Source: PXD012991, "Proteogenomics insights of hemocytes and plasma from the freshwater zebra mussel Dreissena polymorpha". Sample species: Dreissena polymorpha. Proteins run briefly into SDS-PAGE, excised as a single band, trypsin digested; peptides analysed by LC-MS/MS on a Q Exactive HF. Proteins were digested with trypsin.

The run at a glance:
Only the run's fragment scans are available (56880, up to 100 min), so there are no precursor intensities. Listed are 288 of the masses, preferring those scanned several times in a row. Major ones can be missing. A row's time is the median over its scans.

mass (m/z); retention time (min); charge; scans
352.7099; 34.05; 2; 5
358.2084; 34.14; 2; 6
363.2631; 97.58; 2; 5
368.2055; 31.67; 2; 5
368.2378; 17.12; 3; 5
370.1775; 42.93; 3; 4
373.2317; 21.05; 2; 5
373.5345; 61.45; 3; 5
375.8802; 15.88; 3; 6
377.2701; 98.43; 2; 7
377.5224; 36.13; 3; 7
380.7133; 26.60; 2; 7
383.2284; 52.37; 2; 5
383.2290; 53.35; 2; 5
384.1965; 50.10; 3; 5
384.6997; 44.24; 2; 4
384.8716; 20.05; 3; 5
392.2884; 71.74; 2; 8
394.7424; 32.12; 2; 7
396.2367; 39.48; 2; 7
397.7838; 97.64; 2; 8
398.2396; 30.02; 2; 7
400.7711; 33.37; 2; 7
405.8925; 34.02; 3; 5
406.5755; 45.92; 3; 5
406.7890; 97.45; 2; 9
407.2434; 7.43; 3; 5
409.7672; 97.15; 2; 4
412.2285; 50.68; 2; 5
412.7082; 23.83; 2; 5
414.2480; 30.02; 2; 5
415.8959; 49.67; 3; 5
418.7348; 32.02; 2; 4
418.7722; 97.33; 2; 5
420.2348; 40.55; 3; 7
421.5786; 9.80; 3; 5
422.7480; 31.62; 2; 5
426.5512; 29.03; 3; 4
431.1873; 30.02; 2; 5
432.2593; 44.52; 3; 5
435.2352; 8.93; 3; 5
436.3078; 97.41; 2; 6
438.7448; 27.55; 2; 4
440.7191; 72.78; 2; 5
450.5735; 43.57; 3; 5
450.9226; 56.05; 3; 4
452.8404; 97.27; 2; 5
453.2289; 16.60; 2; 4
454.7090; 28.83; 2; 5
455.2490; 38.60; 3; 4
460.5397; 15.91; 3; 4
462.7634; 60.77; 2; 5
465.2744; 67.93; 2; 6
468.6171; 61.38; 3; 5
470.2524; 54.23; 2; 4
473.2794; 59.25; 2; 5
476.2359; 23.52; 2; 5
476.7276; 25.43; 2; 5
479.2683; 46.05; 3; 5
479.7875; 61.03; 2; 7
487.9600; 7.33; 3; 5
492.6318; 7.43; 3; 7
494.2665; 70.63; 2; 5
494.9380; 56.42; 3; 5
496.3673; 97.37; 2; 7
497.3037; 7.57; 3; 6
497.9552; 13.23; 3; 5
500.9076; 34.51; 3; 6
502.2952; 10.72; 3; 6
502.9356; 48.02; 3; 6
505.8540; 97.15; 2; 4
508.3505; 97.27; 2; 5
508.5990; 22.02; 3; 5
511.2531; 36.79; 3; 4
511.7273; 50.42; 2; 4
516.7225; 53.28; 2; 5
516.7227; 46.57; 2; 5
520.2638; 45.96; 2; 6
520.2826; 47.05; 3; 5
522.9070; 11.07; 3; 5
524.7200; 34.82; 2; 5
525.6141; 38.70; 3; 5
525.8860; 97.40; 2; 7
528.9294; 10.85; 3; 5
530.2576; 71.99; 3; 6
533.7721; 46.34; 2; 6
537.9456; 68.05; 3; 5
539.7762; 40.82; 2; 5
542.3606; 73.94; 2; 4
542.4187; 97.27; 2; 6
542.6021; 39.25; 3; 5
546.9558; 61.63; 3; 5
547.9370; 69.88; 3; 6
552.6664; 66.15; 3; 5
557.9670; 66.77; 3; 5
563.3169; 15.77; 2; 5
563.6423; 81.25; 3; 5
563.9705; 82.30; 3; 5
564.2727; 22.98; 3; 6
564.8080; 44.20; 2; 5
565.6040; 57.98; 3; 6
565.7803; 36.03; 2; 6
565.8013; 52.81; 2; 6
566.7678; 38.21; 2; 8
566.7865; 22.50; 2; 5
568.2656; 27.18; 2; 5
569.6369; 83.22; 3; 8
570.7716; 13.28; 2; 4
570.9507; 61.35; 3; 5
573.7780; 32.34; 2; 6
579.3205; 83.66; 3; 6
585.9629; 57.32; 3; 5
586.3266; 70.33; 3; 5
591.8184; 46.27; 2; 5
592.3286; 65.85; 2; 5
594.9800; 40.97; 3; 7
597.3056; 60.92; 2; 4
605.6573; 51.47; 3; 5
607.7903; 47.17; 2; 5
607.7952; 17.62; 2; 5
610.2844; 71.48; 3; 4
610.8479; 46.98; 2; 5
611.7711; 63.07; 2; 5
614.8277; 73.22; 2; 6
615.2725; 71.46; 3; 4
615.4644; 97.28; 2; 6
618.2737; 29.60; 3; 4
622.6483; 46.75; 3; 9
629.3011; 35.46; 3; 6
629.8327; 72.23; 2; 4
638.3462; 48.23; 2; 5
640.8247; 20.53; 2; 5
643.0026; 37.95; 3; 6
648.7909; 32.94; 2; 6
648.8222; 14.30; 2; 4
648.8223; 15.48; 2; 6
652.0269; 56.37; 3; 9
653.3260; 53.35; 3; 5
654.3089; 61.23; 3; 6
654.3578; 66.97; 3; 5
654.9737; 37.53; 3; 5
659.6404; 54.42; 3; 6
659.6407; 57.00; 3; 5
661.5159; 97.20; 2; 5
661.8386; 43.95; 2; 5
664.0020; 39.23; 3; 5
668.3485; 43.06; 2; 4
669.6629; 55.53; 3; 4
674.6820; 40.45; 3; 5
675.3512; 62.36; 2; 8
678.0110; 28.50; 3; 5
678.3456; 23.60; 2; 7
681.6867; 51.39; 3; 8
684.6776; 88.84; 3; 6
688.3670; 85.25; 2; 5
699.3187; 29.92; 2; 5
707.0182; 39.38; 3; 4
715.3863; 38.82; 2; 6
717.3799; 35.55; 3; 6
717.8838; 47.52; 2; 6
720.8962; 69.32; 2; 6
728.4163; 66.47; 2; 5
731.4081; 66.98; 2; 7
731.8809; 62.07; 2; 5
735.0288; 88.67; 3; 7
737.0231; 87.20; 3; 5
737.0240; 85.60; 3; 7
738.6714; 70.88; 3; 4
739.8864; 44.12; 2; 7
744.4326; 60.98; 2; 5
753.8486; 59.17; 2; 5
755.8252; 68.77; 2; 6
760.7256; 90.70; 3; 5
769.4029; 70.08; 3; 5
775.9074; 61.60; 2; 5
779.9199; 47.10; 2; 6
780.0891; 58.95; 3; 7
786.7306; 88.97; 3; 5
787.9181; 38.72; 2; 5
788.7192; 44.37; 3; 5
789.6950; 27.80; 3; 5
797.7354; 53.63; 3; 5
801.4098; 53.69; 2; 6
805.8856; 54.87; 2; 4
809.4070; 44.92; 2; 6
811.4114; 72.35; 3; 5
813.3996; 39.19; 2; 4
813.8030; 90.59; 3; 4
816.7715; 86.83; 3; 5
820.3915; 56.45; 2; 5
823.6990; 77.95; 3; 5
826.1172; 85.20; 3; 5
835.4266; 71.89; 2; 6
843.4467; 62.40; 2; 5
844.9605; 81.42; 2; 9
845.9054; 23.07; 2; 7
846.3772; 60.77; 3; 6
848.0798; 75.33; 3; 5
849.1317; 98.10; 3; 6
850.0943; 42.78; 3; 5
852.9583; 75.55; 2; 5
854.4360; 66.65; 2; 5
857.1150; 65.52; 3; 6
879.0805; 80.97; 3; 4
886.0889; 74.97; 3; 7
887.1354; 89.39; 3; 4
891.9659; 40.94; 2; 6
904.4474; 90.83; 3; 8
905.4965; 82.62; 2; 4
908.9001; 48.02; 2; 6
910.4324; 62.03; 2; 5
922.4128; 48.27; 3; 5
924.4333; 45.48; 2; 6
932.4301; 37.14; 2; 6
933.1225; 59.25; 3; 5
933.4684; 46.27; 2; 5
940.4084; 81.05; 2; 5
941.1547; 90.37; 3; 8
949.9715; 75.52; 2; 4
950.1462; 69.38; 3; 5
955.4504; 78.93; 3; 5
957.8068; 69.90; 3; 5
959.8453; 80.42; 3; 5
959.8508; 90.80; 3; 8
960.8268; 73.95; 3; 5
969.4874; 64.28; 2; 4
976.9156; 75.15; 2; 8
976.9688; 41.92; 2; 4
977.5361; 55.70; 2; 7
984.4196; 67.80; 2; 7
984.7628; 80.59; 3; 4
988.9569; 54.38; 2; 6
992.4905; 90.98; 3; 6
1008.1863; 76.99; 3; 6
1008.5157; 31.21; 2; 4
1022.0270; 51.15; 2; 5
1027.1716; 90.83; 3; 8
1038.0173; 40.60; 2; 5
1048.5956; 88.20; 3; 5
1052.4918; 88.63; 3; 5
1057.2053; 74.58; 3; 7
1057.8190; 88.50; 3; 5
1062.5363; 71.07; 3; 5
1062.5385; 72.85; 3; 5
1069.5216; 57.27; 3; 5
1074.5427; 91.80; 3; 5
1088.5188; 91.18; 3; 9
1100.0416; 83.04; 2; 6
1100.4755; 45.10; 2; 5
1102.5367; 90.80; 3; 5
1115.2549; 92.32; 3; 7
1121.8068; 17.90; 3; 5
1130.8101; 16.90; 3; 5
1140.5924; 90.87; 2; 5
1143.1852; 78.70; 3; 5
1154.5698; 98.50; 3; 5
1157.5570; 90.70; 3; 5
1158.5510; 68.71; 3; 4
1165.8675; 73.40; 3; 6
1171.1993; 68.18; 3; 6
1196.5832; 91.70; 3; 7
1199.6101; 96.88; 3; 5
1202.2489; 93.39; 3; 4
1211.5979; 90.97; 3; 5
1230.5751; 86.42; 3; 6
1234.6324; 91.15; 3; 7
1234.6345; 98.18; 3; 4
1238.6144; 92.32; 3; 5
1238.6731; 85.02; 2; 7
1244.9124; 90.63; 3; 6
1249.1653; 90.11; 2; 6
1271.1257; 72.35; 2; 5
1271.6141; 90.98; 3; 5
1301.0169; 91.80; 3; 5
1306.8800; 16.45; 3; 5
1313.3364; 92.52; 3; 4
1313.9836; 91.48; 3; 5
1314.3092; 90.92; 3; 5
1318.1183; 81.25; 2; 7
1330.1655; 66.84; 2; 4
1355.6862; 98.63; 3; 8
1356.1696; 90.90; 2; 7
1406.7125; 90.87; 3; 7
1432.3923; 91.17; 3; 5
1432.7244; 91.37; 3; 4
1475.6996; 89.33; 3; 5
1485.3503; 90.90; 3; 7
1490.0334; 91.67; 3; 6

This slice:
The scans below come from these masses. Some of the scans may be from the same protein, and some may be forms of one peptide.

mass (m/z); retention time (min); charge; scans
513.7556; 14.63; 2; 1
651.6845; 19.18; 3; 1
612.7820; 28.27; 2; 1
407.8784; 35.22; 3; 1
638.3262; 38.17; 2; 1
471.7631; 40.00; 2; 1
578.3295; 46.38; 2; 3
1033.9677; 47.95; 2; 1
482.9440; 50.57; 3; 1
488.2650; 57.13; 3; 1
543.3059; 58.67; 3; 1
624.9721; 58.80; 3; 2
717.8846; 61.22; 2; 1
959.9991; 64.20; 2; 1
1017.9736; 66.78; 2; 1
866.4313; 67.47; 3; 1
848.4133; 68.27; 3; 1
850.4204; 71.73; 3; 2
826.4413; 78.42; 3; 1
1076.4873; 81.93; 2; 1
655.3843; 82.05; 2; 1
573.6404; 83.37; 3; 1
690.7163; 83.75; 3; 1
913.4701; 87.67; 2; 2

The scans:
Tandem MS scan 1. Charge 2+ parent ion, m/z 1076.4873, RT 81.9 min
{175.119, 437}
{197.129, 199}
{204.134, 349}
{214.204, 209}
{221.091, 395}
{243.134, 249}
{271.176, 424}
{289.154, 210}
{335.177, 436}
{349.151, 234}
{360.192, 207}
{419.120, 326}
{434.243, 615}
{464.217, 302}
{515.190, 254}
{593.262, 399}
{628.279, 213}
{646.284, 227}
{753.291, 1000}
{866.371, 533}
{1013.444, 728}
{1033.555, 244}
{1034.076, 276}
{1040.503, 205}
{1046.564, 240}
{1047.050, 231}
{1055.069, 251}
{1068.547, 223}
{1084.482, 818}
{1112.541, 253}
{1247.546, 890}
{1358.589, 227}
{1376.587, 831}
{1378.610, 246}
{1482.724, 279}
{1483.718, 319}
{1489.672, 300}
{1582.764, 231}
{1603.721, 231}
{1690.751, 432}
Proposed peptide: YGAGLSNLEYAFIC[+57.0215]EEMGK
P(correct): 99%
Assigned peaks:
mz,ion
204.13,y2
221.09,b2
243.13,LE internal
335.18,y3
349.15,b4
464.22,y4
593.26,y5
646.28,b7-NH3
753.29,y6
866.37,y7
1013.44,y8
1084.48,y9
1247.55,y10
1358.59,y11-H2O
1376.59,y11
1489.67,y12
1603.72,y13
1690.75,y14

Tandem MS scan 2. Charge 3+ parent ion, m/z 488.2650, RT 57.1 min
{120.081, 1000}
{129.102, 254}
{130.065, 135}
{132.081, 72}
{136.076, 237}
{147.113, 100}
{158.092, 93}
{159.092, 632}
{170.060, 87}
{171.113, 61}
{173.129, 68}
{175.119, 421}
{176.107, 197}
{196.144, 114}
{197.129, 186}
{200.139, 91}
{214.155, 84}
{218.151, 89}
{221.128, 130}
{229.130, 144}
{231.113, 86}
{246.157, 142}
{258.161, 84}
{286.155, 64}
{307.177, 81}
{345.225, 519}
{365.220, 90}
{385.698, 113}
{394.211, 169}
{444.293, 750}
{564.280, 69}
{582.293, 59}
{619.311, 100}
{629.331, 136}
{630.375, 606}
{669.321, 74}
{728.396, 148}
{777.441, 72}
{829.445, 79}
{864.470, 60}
Proposed peptide: QLDKNSFWVVAR
P(correct): 99%
Assigned peaks:
mz,ion
120.08,F immonium
158.09,y1-NH3
159.09,W immonium
171.11,VA internal
175.12,y1
214.16,a2
229.13,y2-NH3
246.16,y2
258.16,WV-CO internal
286.16,WV internal
307.18,y5-NH3 2+
345.23,y3
444.29,y4
582.29,b5-NH3
630.38,y5
669.32,b6-NH3
777.44,y6
864.47,y7
Probably mixed in: FTVTYFAK/2 at m/z 488.76, with y1 147.11, y2 218.15, y3 365.22, y5 629.33, y6 728.40, y7 829.45

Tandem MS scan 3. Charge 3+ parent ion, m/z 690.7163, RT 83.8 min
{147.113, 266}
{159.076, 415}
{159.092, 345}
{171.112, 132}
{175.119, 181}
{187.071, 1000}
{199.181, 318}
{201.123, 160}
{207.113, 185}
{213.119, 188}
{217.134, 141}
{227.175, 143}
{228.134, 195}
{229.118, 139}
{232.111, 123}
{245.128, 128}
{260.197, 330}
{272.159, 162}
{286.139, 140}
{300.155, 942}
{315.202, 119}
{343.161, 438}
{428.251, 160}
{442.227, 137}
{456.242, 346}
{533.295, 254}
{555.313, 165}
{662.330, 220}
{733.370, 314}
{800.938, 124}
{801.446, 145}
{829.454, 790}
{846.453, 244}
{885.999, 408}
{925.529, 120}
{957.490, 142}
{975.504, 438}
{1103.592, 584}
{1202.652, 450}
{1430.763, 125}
Proposed peptide: GELLGGLDIVKELAESGELK
P(correct): 99%
Assigned peaks:
mz,ion
147.11,y1
159.08,a2
171.11,LG internal
187.07,b2
199.18,LL-CO internal
201.12,LD-CO internal
227.18,LL internal
228.13,LGG internal
229.12,LD internal
260.20,y2
272.16,a3
286.14,GLD internal
300.16,b3
343.16,GGLD internal
428.25,y4-H2O
533.30,y5
662.33,y6
733.37,y7
800.94,y15 2+
801.45,y15 2+ 13C
829.45,y16 2+
846.45,y8
886.00,y17 2+
957.49,y9-H2O
975.50,y9
1103.59,y10
1202.65,y11
1430.76,y13

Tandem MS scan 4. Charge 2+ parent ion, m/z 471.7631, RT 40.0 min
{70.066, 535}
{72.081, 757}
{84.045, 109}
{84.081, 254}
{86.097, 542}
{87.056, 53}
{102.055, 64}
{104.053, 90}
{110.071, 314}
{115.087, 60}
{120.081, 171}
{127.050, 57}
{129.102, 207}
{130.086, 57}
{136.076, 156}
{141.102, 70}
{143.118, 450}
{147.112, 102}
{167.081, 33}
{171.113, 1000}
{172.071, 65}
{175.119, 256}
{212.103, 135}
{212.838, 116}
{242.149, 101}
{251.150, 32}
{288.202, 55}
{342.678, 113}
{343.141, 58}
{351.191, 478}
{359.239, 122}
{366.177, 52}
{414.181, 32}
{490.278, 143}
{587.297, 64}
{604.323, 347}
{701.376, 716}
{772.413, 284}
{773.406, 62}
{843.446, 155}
Proposed peptide: VAAPNMALR
P(correct): 99%
Assigned peaks:
mz,ion
70.07,P immonium
72.08,V immonium
86.10,L/I immonium
87.06,N immonium
104.05,M immonium
143.12,a2
171.11,b2
175.12,y1
212.10,PN internal
242.15,b3
288.20,y2
342.68,y6-NH3 2+
343.14,PNM internal
351.19,y6 2+
359.24,y3
414.18,APNM internal
490.28,y4
587.30,y5-NH3
604.32,y5
701.38,y6
772.41,y7
843.45,y8

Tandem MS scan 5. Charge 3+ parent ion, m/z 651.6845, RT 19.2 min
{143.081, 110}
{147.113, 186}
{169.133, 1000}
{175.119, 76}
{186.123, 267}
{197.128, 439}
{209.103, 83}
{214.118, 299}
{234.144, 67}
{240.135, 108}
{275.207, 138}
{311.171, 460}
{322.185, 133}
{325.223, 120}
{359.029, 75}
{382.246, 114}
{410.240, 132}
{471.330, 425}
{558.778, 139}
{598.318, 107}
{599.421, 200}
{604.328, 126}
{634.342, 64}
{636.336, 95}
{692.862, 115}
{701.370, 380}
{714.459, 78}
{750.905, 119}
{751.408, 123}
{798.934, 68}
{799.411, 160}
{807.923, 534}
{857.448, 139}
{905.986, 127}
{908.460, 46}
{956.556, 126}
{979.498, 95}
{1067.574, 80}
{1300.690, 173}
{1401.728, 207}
Proposed peptide: AAPVNVTSEQNQDKPVKK
P(correct): 99%
Assigned peaks:
mz,ion
143.08,b2
147.11,y1
169.13,PV-CO internal
186.12,VN-CO internal
197.13,PV internal
214.12,VN internal
240.14,b3
275.21,y2
311.17,PVN internal
325.22,KPV internal
410.24,PVNV internal
471.33,y4
598.32,y10-H2O 2+
599.42,y5
604.33,y16 3+
636.34,b7-NH3
692.86,y12-NH3 2+
701.37,y12 2+
714.46,y6
750.91,y13 2+
751.41,y13 2+ 13C
798.93,y14-H2O 2+
799.41,y14-NH3 2+
807.92,y14 2+
857.45,y15 2+
905.99,y16 2+
956.56,y8
979.50,b10-H2O
1067.57,y9-NH3
1300.69,y11
1401.73,y12

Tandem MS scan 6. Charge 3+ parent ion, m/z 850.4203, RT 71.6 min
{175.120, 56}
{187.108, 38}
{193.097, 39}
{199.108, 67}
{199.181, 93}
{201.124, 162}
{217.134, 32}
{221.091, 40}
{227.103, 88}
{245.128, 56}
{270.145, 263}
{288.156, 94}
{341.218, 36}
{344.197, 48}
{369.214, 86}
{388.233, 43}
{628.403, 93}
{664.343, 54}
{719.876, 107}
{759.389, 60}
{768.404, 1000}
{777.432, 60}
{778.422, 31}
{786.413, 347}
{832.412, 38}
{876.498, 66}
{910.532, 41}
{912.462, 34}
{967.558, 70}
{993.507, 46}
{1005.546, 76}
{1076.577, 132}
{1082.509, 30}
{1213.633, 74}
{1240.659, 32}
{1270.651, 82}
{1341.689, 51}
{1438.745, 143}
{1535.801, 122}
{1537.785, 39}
Proposed peptide: SLSVYGYEDPPAGHAEVLFENVR
P(correct): 90%
Assigned peaks:
mz,ion
175.12,y1
187.11,SV internal
193.10,YG-CO internal
201.12,b2
221.09,YG internal
270.15,b3-H2O
288.16,b3
369.21,b4-H2O
388.23,y3
664.34,y5
719.88,y13 2+
759.39,y14-H2O 2+
768.40,y14 2+
777.43,y6
876.50,y7
1005.55,y8
1076.58,y9
1213.63,y10
1270.65,y11
1341.69,y12
1438.75,y13
1535.80,y14

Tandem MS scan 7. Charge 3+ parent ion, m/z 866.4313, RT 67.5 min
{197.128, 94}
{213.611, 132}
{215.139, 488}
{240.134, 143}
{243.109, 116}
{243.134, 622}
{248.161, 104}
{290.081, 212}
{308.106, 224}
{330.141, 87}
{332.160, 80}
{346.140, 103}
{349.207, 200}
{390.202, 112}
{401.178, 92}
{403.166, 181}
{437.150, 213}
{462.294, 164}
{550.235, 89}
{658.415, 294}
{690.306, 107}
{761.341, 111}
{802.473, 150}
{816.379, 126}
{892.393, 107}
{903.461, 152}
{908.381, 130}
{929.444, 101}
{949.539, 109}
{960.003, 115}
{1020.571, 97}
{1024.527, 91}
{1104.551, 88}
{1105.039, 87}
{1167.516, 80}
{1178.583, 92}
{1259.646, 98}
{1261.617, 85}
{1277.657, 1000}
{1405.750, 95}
Proposed peptide: IEFC[+57.0215]ELASNQKPC[+57.0215]AFGSPVLTTK
P(correct): 99%
Assigned peaks:
mz,ion
197.13,PV internal
215.14,a2
243.11,NQ internal
243.13,b2
248.16,y2
290.08,C[+57.0215]E internal
308.11,FC[+57.0215] internal
330.14,SNQ internal
349.21,y3
390.20,b3
401.18,ASNQ internal
403.17,C[+57.0215]EL internal
437.15,EFC[+57.0215] internal
462.29,y4
550.24,b4
658.42,y6
802.47,y8
816.38,b14-NH3 2+
903.46,y17 2+
949.54,y9
960.00,y18 2+
1020.57,y10
1024.53,y19 2+
1104.55,y20 2+
1259.65,y12-H2O
1277.66,y12
1405.75,y13

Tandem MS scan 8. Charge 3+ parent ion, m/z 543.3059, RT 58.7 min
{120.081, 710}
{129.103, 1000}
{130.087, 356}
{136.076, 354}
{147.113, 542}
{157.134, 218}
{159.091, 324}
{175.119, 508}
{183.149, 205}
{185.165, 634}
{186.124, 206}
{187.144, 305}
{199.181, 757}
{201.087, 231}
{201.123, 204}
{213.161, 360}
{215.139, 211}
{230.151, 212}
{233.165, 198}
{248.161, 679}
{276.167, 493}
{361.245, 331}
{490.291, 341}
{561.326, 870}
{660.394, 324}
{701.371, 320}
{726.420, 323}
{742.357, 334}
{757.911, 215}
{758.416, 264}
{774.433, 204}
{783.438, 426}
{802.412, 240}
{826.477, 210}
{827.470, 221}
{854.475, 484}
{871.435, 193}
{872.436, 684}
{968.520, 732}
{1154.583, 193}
Proposed peptide: LLDRLDGANVAELTK
P(correct): 99%
Assigned peaks:
mz,ion
129.10,y1-H2O
130.09,y1-NH3
147.11,y1
187.14,LT-CO internal
199.18,a2
201.09,AE internal
215.14,LT internal
230.15,y2-H2O
248.16,y2
361.25,y3
490.29,y4
561.33,y5
660.39,y6
701.37,y13 2+
726.42,b6
757.91,y14 2+
758.42,y14 2+ 13C
774.43,y7
783.44,b7
826.48,a8
827.47,y8-H2O
854.48,b8
968.52,b9

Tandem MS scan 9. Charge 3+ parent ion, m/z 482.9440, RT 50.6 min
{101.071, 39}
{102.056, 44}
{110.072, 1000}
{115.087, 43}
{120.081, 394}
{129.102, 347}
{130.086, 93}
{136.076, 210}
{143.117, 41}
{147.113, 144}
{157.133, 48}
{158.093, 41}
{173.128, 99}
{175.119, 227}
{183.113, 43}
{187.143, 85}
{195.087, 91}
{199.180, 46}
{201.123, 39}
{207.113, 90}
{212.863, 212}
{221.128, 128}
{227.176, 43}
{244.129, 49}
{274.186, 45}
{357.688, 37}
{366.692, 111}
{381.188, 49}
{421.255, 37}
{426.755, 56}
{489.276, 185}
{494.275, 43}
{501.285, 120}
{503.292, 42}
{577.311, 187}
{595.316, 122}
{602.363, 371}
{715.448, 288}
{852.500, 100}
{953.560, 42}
Proposed peptide: HGSVITHLLSQVR
P(correct): 99%
Assigned peaks:
mz,ion
101.07,Q immonium
110.07,H immonium
158.09,y1-NH3
173.13,LS-CO internal
175.12,y1
183.11,LS-H2O internal
195.09,b2
199.18,LL-CO internal
201.12,LS internal
227.18,LL internal
244.13,GSV internal
274.19,y2
357.69,b7-H2O 2+
366.69,b7 2+
381.19,b4
426.76,y7 2+
489.28,y4
494.28,b5
577.31,b6-H2O
595.32,b6
602.36,y5
715.45,y6
852.50,y7
953.56,y8

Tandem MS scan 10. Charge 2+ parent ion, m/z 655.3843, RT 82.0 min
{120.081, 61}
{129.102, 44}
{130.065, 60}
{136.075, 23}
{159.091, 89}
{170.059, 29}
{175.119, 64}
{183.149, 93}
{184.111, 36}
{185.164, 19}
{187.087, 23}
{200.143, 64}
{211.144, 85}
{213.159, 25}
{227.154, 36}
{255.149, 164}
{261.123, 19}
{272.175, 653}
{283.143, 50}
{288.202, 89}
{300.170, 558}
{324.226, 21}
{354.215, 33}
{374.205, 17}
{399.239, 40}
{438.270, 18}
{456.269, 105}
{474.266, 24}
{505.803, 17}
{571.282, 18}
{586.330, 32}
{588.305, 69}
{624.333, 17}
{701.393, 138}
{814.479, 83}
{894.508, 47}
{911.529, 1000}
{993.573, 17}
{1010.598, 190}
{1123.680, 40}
Proposed peptide: WLVPLLNGEIR
P(correct): 99%
Assigned peaks:
mz,ion
159.09,W immonium
175.12,y1
183.15,PL-CO internal
185.16,LV-CO internal
211.14,PL internal
213.16,LV internal
272.18,a2
288.20,y2
300.17,b2
324.23,PLL internal
399.24,b3
438.27,PLLN internal
456.27,y8 2+
474.27,y4
505.80,y9 2+
571.28,y5-NH3
588.31,y5
624.33,PLLNGE internal
701.39,y6
814.48,y7
894.51,y8-NH3
911.53,y8
993.57,y9-NH3
1010.60,y9
1123.68,y10

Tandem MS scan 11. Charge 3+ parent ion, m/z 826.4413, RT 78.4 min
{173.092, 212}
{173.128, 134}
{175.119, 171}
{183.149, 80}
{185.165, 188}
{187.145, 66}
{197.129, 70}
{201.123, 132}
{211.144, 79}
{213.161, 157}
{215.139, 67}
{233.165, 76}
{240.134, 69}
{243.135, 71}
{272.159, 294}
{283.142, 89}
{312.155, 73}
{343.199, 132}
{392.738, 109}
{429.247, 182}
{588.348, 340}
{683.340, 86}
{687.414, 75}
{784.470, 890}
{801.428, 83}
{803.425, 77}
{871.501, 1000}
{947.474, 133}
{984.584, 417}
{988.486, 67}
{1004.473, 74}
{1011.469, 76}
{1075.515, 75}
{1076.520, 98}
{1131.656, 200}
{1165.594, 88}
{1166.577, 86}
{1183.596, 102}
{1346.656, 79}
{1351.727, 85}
Proposed peptide: TAVAPTIQNETGYFISPVSAAALR
P(correct): 99%
Assigned peaks:
mz,ion
173.09,b2
173.13,IS-CO internal
175.12,y1
187.15,TI-CO internal
197.13,PV internal
201.12,IS internal
215.14,TI internal
272.16,b3
343.20,b4
392.74,y8 2+
588.35,y6
683.34,PTIQNE internal
687.41,y7
784.47,y8
871.50,y9
984.58,y10
1131.66,y11
1165.59,b12-H2O
1166.58,b12-NH3
1183.60,b12
1346.66,b13
1351.73,y13

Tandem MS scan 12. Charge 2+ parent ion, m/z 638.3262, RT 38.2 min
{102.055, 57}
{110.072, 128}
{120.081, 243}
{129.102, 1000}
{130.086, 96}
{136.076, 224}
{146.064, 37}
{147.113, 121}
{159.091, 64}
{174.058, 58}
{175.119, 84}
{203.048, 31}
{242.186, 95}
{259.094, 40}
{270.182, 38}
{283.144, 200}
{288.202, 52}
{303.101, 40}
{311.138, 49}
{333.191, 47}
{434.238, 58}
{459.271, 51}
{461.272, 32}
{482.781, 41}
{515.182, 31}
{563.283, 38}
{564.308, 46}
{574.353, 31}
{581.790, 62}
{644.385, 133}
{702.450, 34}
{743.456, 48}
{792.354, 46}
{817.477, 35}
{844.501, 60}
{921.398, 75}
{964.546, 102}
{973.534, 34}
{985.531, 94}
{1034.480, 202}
Proposed peptide: [+42.0106]-MEETVGKGVQR
P(correct): 90%
Assigned peaks:
mz,ion
102.06,E immonium
146.06,a1
174.06,b1
175.12,y1
303.10,b2
459.27,y4
515.18,b4-H2O
644.39,y6
743.46,y7
844.50,y8

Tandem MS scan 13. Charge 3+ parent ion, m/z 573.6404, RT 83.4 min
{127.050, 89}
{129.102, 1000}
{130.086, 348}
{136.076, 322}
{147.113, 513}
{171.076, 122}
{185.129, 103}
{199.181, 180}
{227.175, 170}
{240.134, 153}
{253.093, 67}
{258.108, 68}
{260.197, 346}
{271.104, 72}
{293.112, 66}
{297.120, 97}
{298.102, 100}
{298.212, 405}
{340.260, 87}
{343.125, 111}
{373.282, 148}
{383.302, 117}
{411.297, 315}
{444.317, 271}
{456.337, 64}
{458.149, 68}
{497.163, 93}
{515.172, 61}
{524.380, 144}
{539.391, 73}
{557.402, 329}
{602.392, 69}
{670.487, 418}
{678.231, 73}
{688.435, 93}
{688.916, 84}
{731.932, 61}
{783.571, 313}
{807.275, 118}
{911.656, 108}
Proposed peptide: unknown

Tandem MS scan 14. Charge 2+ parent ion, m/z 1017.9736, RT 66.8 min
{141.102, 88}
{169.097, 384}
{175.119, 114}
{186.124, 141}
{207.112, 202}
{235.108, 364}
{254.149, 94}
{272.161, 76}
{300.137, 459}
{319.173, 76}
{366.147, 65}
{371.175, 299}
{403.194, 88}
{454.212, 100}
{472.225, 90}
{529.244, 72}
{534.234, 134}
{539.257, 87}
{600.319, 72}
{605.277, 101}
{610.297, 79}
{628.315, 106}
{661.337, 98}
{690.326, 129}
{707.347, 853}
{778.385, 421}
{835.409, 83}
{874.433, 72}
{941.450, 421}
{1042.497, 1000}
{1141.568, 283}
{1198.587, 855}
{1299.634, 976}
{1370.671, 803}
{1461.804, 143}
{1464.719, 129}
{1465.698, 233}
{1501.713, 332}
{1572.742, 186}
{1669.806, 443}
Proposed peptide: YAMPAMATGVTYAPAGYGSR
P(correct): 99%
Assigned peaks:
mz,ion
141.10,PA-CO internal
169.10,PA internal
175.12,y1
207.11,a2
235.11,b2
300.14,AMP internal
319.17,y3
366.15,b3
371.18,AMPA internal
472.23,PAMAT internal
529.24,PAMATG internal
534.23,b5
539.26,y5
610.30,y6
690.33,y7-NH3
707.35,y7
778.39,y8
835.41,y17 2+
941.45,y9
1042.50,y10
1141.57,y11
1198.59,y12
1299.63,y13
1370.67,y14
1501.71,y15
1572.74,y16
1669.81,y17

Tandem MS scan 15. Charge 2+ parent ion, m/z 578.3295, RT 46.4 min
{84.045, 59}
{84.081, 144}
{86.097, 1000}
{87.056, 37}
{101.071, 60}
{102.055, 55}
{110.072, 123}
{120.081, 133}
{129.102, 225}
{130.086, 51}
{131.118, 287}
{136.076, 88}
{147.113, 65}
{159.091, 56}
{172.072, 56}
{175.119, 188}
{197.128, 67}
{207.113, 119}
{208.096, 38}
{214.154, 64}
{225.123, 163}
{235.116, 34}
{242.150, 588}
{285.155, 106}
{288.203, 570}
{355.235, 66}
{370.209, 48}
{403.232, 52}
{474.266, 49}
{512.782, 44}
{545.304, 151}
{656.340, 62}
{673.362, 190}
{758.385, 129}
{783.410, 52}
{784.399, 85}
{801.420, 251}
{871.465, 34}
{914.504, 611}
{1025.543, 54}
Proposed peptide: IQLQQAADLR
P(correct): 99%
Assigned peaks:
mz,ion
84.05,Q-NH3 immonium
86.10,L/I immonium
101.07,Q immonium
175.12,y1
214.15,a2
225.12,b2-NH3
242.15,b2
288.20,y2
355.24,b3
370.21,QLQ internal
403.23,y3
474.27,y4
512.78,y9-H2O 2+
545.30,y5
656.34,y6-NH3
673.36,y6
783.41,y7-H2O
784.40,y7-NH3
801.42,y7
914.50,y8
1025.54,y9-NH3

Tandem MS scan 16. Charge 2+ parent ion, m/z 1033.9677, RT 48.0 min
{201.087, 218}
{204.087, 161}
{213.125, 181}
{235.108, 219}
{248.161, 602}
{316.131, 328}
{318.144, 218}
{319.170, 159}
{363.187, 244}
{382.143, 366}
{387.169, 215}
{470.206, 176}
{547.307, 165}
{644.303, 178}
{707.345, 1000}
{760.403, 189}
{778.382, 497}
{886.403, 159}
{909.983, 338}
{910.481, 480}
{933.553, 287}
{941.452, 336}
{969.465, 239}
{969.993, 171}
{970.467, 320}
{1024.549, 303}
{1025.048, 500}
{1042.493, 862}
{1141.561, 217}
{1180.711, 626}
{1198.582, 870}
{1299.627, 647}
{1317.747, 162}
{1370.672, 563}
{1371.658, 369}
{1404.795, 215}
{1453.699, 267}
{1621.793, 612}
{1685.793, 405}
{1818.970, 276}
Against scan 14, the neutral mass is about 31.99 Da heavier. Recurring here: that scan's y7, y8, y9, y10, y11, y12, y13 and y14.
Proposed peptide: YAM[+15.9949]PAM[+15.9949]ATGVTYAPAGYGSR
P(correct): 99%
Assigned peaks:
mz,ion
235.11,b2
316.13,AM[+15.9949]P internal
318.14,b3-CH4SO
319.17,y3
382.14,b3
387.17,AM[+15.9949]PA internal
707.35,y7
778.38,y8
941.45,y9
1042.49,y10
1141.56,y11
1198.58,y12
1299.63,y13
1370.67,y14
1453.70,y15-CH4SO
1621.79,y17-CH4SO
1685.79,y17
Probably mixed in: EAVSQFSHPRPVAIALDTK/2 at m/z 1033.56, with b2 201.09, y2 248.16, y3 363.19, y5 547.31, b8 886.40, y13 1404.80

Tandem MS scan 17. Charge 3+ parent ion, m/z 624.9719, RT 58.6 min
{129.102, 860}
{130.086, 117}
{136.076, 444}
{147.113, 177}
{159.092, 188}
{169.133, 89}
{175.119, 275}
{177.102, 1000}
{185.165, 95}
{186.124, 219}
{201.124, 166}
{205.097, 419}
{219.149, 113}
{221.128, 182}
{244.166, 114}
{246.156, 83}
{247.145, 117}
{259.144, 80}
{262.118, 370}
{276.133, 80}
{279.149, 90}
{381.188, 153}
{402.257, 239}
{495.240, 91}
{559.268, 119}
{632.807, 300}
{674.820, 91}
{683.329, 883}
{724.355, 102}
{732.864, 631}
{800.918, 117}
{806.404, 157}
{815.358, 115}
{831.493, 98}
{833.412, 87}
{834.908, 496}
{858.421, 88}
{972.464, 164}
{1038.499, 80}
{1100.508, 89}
Proposed peptide: GFGFVTFQNSAEADRAR
P(correct): 99%
Assigned peaks:
mz,ion
175.12,y1
177.10,a2
201.12,VT internal
205.10,b2
219.15,FV-CO internal
246.16,y2
247.15,FV internal
259.14,y4 2+
262.12,b3
276.13,FQ internal
402.26,y3
495.24,y9 2+
559.27,y10 2+
632.81,y11 2+
674.82,y12-NH3 2+
683.33,y12 2+
724.36,y13-NH3 2+
732.86,y13 2+
806.40,y14 2+
834.91,y15 2+
1100.51,y10-NH3

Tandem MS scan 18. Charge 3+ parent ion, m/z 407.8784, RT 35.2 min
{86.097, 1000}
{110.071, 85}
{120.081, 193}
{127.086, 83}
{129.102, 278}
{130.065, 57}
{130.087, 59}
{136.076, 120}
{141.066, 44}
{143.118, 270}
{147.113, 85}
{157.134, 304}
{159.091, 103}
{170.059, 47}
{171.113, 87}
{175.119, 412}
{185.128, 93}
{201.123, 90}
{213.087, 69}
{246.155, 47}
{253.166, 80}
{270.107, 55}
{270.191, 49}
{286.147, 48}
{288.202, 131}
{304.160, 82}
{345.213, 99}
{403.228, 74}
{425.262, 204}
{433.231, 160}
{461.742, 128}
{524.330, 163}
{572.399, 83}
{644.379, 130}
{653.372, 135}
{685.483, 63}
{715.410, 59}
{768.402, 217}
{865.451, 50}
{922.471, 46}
Proposed peptide: LADGPDEVHLR
P(correct): 99%
Assigned peaks:
mz,ion
86.10,L/I immonium
110.07,H immonium
157.13,a2
175.12,y1
185.13,b2
213.09,PD internal
270.11,DGP internal
270.19,y2-H2O
288.20,y2
425.26,y3
433.23,y7 2+
461.74,y8 2+
524.33,y4
653.37,y5
768.40,y6
865.45,y7
922.47,y8

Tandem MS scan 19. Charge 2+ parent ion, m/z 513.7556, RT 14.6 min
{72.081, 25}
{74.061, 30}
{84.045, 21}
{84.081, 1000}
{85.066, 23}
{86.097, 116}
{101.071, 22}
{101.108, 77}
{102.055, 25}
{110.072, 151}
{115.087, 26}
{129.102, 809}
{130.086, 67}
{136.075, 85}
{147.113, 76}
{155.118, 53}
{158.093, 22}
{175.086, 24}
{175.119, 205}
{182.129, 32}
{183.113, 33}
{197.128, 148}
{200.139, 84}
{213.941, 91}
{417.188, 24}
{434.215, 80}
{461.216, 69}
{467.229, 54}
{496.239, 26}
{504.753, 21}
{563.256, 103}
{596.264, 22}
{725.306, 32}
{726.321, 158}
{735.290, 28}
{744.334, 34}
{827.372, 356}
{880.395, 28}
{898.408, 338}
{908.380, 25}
Proposed peptide: KATYEC[+57.0215]VR
P(correct): 99%
Assigned peaks:
mz,ion
72.08,V immonium
74.06,T immonium
84.05,E-H2O immonium
84.08,K-NH3 immonium
101.11,a1
102.06,E immonium
136.08,Y immonium
158.09,y1-NH3
175.12,y1
182.13,b2-H2O
183.11,b2-NH3
200.14,b2
417.19,y3-NH3
434.22,y3
504.75,precursor-H2O 2+
563.26,y4
726.32,y5
827.37,y6
880.40,y7-H2O
898.41,y7

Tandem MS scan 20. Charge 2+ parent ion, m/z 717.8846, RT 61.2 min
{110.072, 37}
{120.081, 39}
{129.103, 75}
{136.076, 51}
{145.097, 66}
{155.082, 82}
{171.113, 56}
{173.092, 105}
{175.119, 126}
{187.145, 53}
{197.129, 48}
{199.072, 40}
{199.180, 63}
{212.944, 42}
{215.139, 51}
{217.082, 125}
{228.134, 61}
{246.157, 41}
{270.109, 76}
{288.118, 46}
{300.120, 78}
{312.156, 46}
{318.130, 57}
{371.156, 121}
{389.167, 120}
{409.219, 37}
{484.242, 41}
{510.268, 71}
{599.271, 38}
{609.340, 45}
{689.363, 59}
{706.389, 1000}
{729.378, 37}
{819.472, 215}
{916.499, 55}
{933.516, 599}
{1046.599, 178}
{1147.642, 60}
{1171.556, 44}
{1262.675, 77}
Proposed peptide: ATDTLNLPVTYAR
P(correct): 75%
Alternatives: none of these, probability 25%
Assigned peaks:
mz,ion
136.08,Y immonium
145.10,a2
155.08,b2-H2O
173.09,b2
175.12,y1
187.15,TL-CO internal
197.13,PV internal
199.07,TD-H2O internal
215.14,TL internal
217.08,TD internal
228.13,LN internal
246.16,y2
270.11,b3-H2O
288.12,b3
300.12,TDT-H2O internal
318.13,TDT internal
371.16,b4-H2O
389.17,b4
409.22,y3
484.24,b5-H2O
510.27,y4
599.27,b6-NH3
609.34,y5
689.36,y6-NH3
706.39,y6
729.38,b7
819.47,y7
933.52,y8
1046.60,y9
1147.64,y10
1262.68,y11

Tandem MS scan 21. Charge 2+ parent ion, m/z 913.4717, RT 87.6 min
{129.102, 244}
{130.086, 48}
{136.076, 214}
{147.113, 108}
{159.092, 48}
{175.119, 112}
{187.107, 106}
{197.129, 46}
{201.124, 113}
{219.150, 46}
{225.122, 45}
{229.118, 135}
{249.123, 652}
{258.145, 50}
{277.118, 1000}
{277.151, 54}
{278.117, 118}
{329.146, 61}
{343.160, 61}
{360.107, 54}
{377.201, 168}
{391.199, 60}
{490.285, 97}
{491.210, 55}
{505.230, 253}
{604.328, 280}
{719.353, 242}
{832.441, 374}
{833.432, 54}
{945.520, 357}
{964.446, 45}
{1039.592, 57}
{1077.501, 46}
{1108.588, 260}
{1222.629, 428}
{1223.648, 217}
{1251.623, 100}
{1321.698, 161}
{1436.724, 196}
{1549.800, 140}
Proposed peptide: FEIDVNYLLDNLTEK
P(correct): 90%
Assigned peaks:
mz,ion
129.10,y1-H2O
130.09,y1-NH3
136.08,Y immonium
147.11,y1
201.12,ID-CO internal
229.12,ID internal
249.12,a2
258.15,y2-H2O
277.12,b2
329.15,DVN internal
343.16,LDN internal
377.20,y3
391.20,NYL internal
490.29,y4
505.23,b4
604.33,y5
719.35,y6
832.44,y7
945.52,y8
1108.59,y9
1222.63,y10
1321.70,y11
1436.72,y12
1549.80,y13

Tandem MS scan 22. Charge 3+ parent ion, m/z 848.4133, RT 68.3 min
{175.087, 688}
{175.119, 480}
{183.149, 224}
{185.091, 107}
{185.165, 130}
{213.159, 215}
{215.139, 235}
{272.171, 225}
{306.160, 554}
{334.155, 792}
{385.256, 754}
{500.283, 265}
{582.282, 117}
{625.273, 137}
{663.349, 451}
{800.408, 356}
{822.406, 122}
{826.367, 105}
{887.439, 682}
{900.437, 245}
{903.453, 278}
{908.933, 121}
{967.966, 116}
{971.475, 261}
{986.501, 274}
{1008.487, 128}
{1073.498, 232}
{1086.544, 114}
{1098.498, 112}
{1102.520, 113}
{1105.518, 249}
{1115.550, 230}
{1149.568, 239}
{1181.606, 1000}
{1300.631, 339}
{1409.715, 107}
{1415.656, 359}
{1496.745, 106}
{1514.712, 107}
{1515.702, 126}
Proposed peptide: FWFQEYKVDGEQVSHYDLPR
P(correct): 90%
Assigned peaks:
mz,ion
175.12,y1
272.17,y2
306.16,a2
334.16,b2
385.26,y3
500.28,y4
663.35,y5
800.41,y6
887.44,y7
903.45,y15 2+
967.97,y16 2+
986.50,y8
1105.52,y18 2+
1300.63,y11
1415.66,y12
1514.71,y13

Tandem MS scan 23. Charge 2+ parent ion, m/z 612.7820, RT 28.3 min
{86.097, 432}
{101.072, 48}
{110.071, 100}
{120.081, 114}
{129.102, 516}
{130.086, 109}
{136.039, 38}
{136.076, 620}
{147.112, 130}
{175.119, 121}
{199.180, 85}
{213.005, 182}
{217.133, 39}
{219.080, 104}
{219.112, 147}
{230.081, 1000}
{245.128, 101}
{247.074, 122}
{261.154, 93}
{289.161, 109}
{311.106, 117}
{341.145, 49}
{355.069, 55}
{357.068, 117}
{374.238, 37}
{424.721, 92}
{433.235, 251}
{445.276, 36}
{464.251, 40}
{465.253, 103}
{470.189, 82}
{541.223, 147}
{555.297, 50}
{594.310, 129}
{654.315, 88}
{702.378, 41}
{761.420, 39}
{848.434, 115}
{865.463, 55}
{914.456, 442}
Proposed peptide: YM[+15.9949]PDQEALNK
P(correct): 99%
Assigned peaks:
mz,ion
86.10,L/I immonium
101.07,Q immonium
129.10,y1-H2O
130.09,y1-NH3
136.08,Y immonium
147.11,y1
261.15,y2
311.11,b2
341.15,PDQ internal
374.24,y3
445.28,y4
470.19,PDQE internal
541.22,PDQEA internal
702.38,y6
914.46,y8

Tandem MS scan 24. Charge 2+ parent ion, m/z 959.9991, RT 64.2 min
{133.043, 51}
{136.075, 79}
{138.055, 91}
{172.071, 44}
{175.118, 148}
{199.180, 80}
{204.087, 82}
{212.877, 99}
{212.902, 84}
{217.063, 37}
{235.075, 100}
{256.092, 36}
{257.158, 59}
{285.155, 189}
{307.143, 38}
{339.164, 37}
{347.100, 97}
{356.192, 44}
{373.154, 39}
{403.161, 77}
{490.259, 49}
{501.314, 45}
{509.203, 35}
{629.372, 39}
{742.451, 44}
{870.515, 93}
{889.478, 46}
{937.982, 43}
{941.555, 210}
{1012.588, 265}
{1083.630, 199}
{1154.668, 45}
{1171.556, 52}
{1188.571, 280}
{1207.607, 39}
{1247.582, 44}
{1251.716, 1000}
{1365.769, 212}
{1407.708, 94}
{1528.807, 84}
Proposed peptide: GVSM[+15.9949]YNPAAAAQLQAAALR
P(correct): 90%
Assigned peaks:
mz,ion
136.08,Y immonium
175.12,y1
217.06,SM[+15.9949]-H2O internal
235.08,SM[+15.9949] internal
285.16,AAAA internal
373.15,b4-H2O
501.31,y5
629.37,y6
742.45,y7
870.52,y8
941.56,y9
1012.59,y10
1083.63,y11
1154.67,y12
1251.72,y13
1365.77,y14
1528.81,y15

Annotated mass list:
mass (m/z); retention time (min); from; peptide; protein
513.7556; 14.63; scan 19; KATYEC[+57.0215]VR; Diaphanous (A0A9D4KIK3)
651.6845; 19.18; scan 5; AAPVNVTSEQNQDKPVKK; Diaphanous (A0A9D4KIK3)
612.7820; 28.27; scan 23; YM[+15.9949]PDQEALNK; Diaphanous (A0A9D4KIK3)
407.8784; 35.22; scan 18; LADGPDEVHLR; Acyl-CoA dehydrogenase (A0A9D4DPW6)
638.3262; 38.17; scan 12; [+42.0106]-MEETVGKGVQR; Phorbol-ester/DAG-type domain-containing protein (A0A9D4HVZ7)
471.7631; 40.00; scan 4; VAAPNMALR; Acyl-CoA dehydrogenase (A0A9D4DPW6)
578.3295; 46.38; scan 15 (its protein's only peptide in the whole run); IQLQQAADLR; Integrin alpha-2 domain-containing protein (A0A9D3Y583) (rests on one peptide)
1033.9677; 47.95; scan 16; YAM[+15.9949]PAM[+15.9949]ATGVTYAPAGYGSR; RRM domain-containing protein (A0A9D4DEH4)
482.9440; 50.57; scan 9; HGSVITHLLSQVR; Oxysterol-binding protein (A0A9D4CUH4)
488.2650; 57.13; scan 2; QLDKNSFWVVAR; Diaphanous (A0A9D4KIK3)
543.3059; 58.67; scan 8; LLDRLDGANVAELTK; Thioredoxin domain-containing protein (A0A9D4BTD9)
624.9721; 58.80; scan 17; GFGFVTFQNSAEADRAR; RRM domain-containing protein (A0A9D4DEH4)
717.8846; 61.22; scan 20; ATDTLNLPVTYAR (uncertain); -
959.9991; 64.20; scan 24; GVSM[+15.9949]YNPAAAAQLQAAALR; RRM domain-containing protein (A0A9D4DEH4)
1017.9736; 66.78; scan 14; YAMPAMATGVTYAPAGYGSR; RRM domain-containing protein (A0A9D4DEH4)
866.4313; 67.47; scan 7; IEFC[+57.0215]ELASNQKPC[+57.0215]AFGSPVLTTK; Uncharacterized protein (A0A9D4IU72)
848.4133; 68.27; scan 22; FWFQEYKVDGEQVSHYDLPR; Uncharacterized protein (A0A9D4HWH5)
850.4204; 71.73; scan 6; SLSVYGYEDPPAGHAEVLFENVR; Acyl-CoA dehydrogenase (A0A9D4DPW6)
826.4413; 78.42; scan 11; TAVAPTIQNETGYFISPVSAAALR; RRM domain-containing protein (A0A9D4DEH4)
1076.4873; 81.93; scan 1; YGAGLSNLEYAFIC[+57.0215]EEMGK; Acyl-CoA dehydrogenase (A0A9D4DPW6)
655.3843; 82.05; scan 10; WLVPLLNGEIR; Acyl-CoA dehydrogenase (A0A9D4DPW6)
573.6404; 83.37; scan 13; not assigned; -
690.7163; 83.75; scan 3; GELLGGLDIVKELAESGELK; Thioredoxin domain-containing protein (A0A9D4BTD9)
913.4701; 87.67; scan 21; FEIDVNYLLDNLTEK; Diaphanous (A0A9D4KIK3)

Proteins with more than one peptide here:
- Scans 1, 4, 6, 10 and 18: 5 peptides of Acyl-CoA dehydrogenase (DPMN_187919, A0A9D4DPW6). These scans cover residues 83-101, 134-144, 226-248, 353-361 and 393-403 of its 416 residues.
- Scans 2, 5, 19, 21 and 23: 5 peptides of Diaphanous (DPMN_113377, A0A9D4KIK3). These scans cover residues 348-355, 591-605, 829-840, 861-878 and 930-939 of its 1213 residues.
- Scans 3 and 8: 2 peptides of Thioredoxin domain-containing protein (DPMN_067143, A0A9D4BTD9). These scans cover residues 88-102 and 200-219 of its 328 residues.
- Scans 11, 14, 16, 17 and 24: 4 peptides of RRM domain-containing protein (DPMN_181883, A0A9D4DEH4). These scans cover residues 153-169, 196-219, 235-253 and 308-327 of its 363 residues.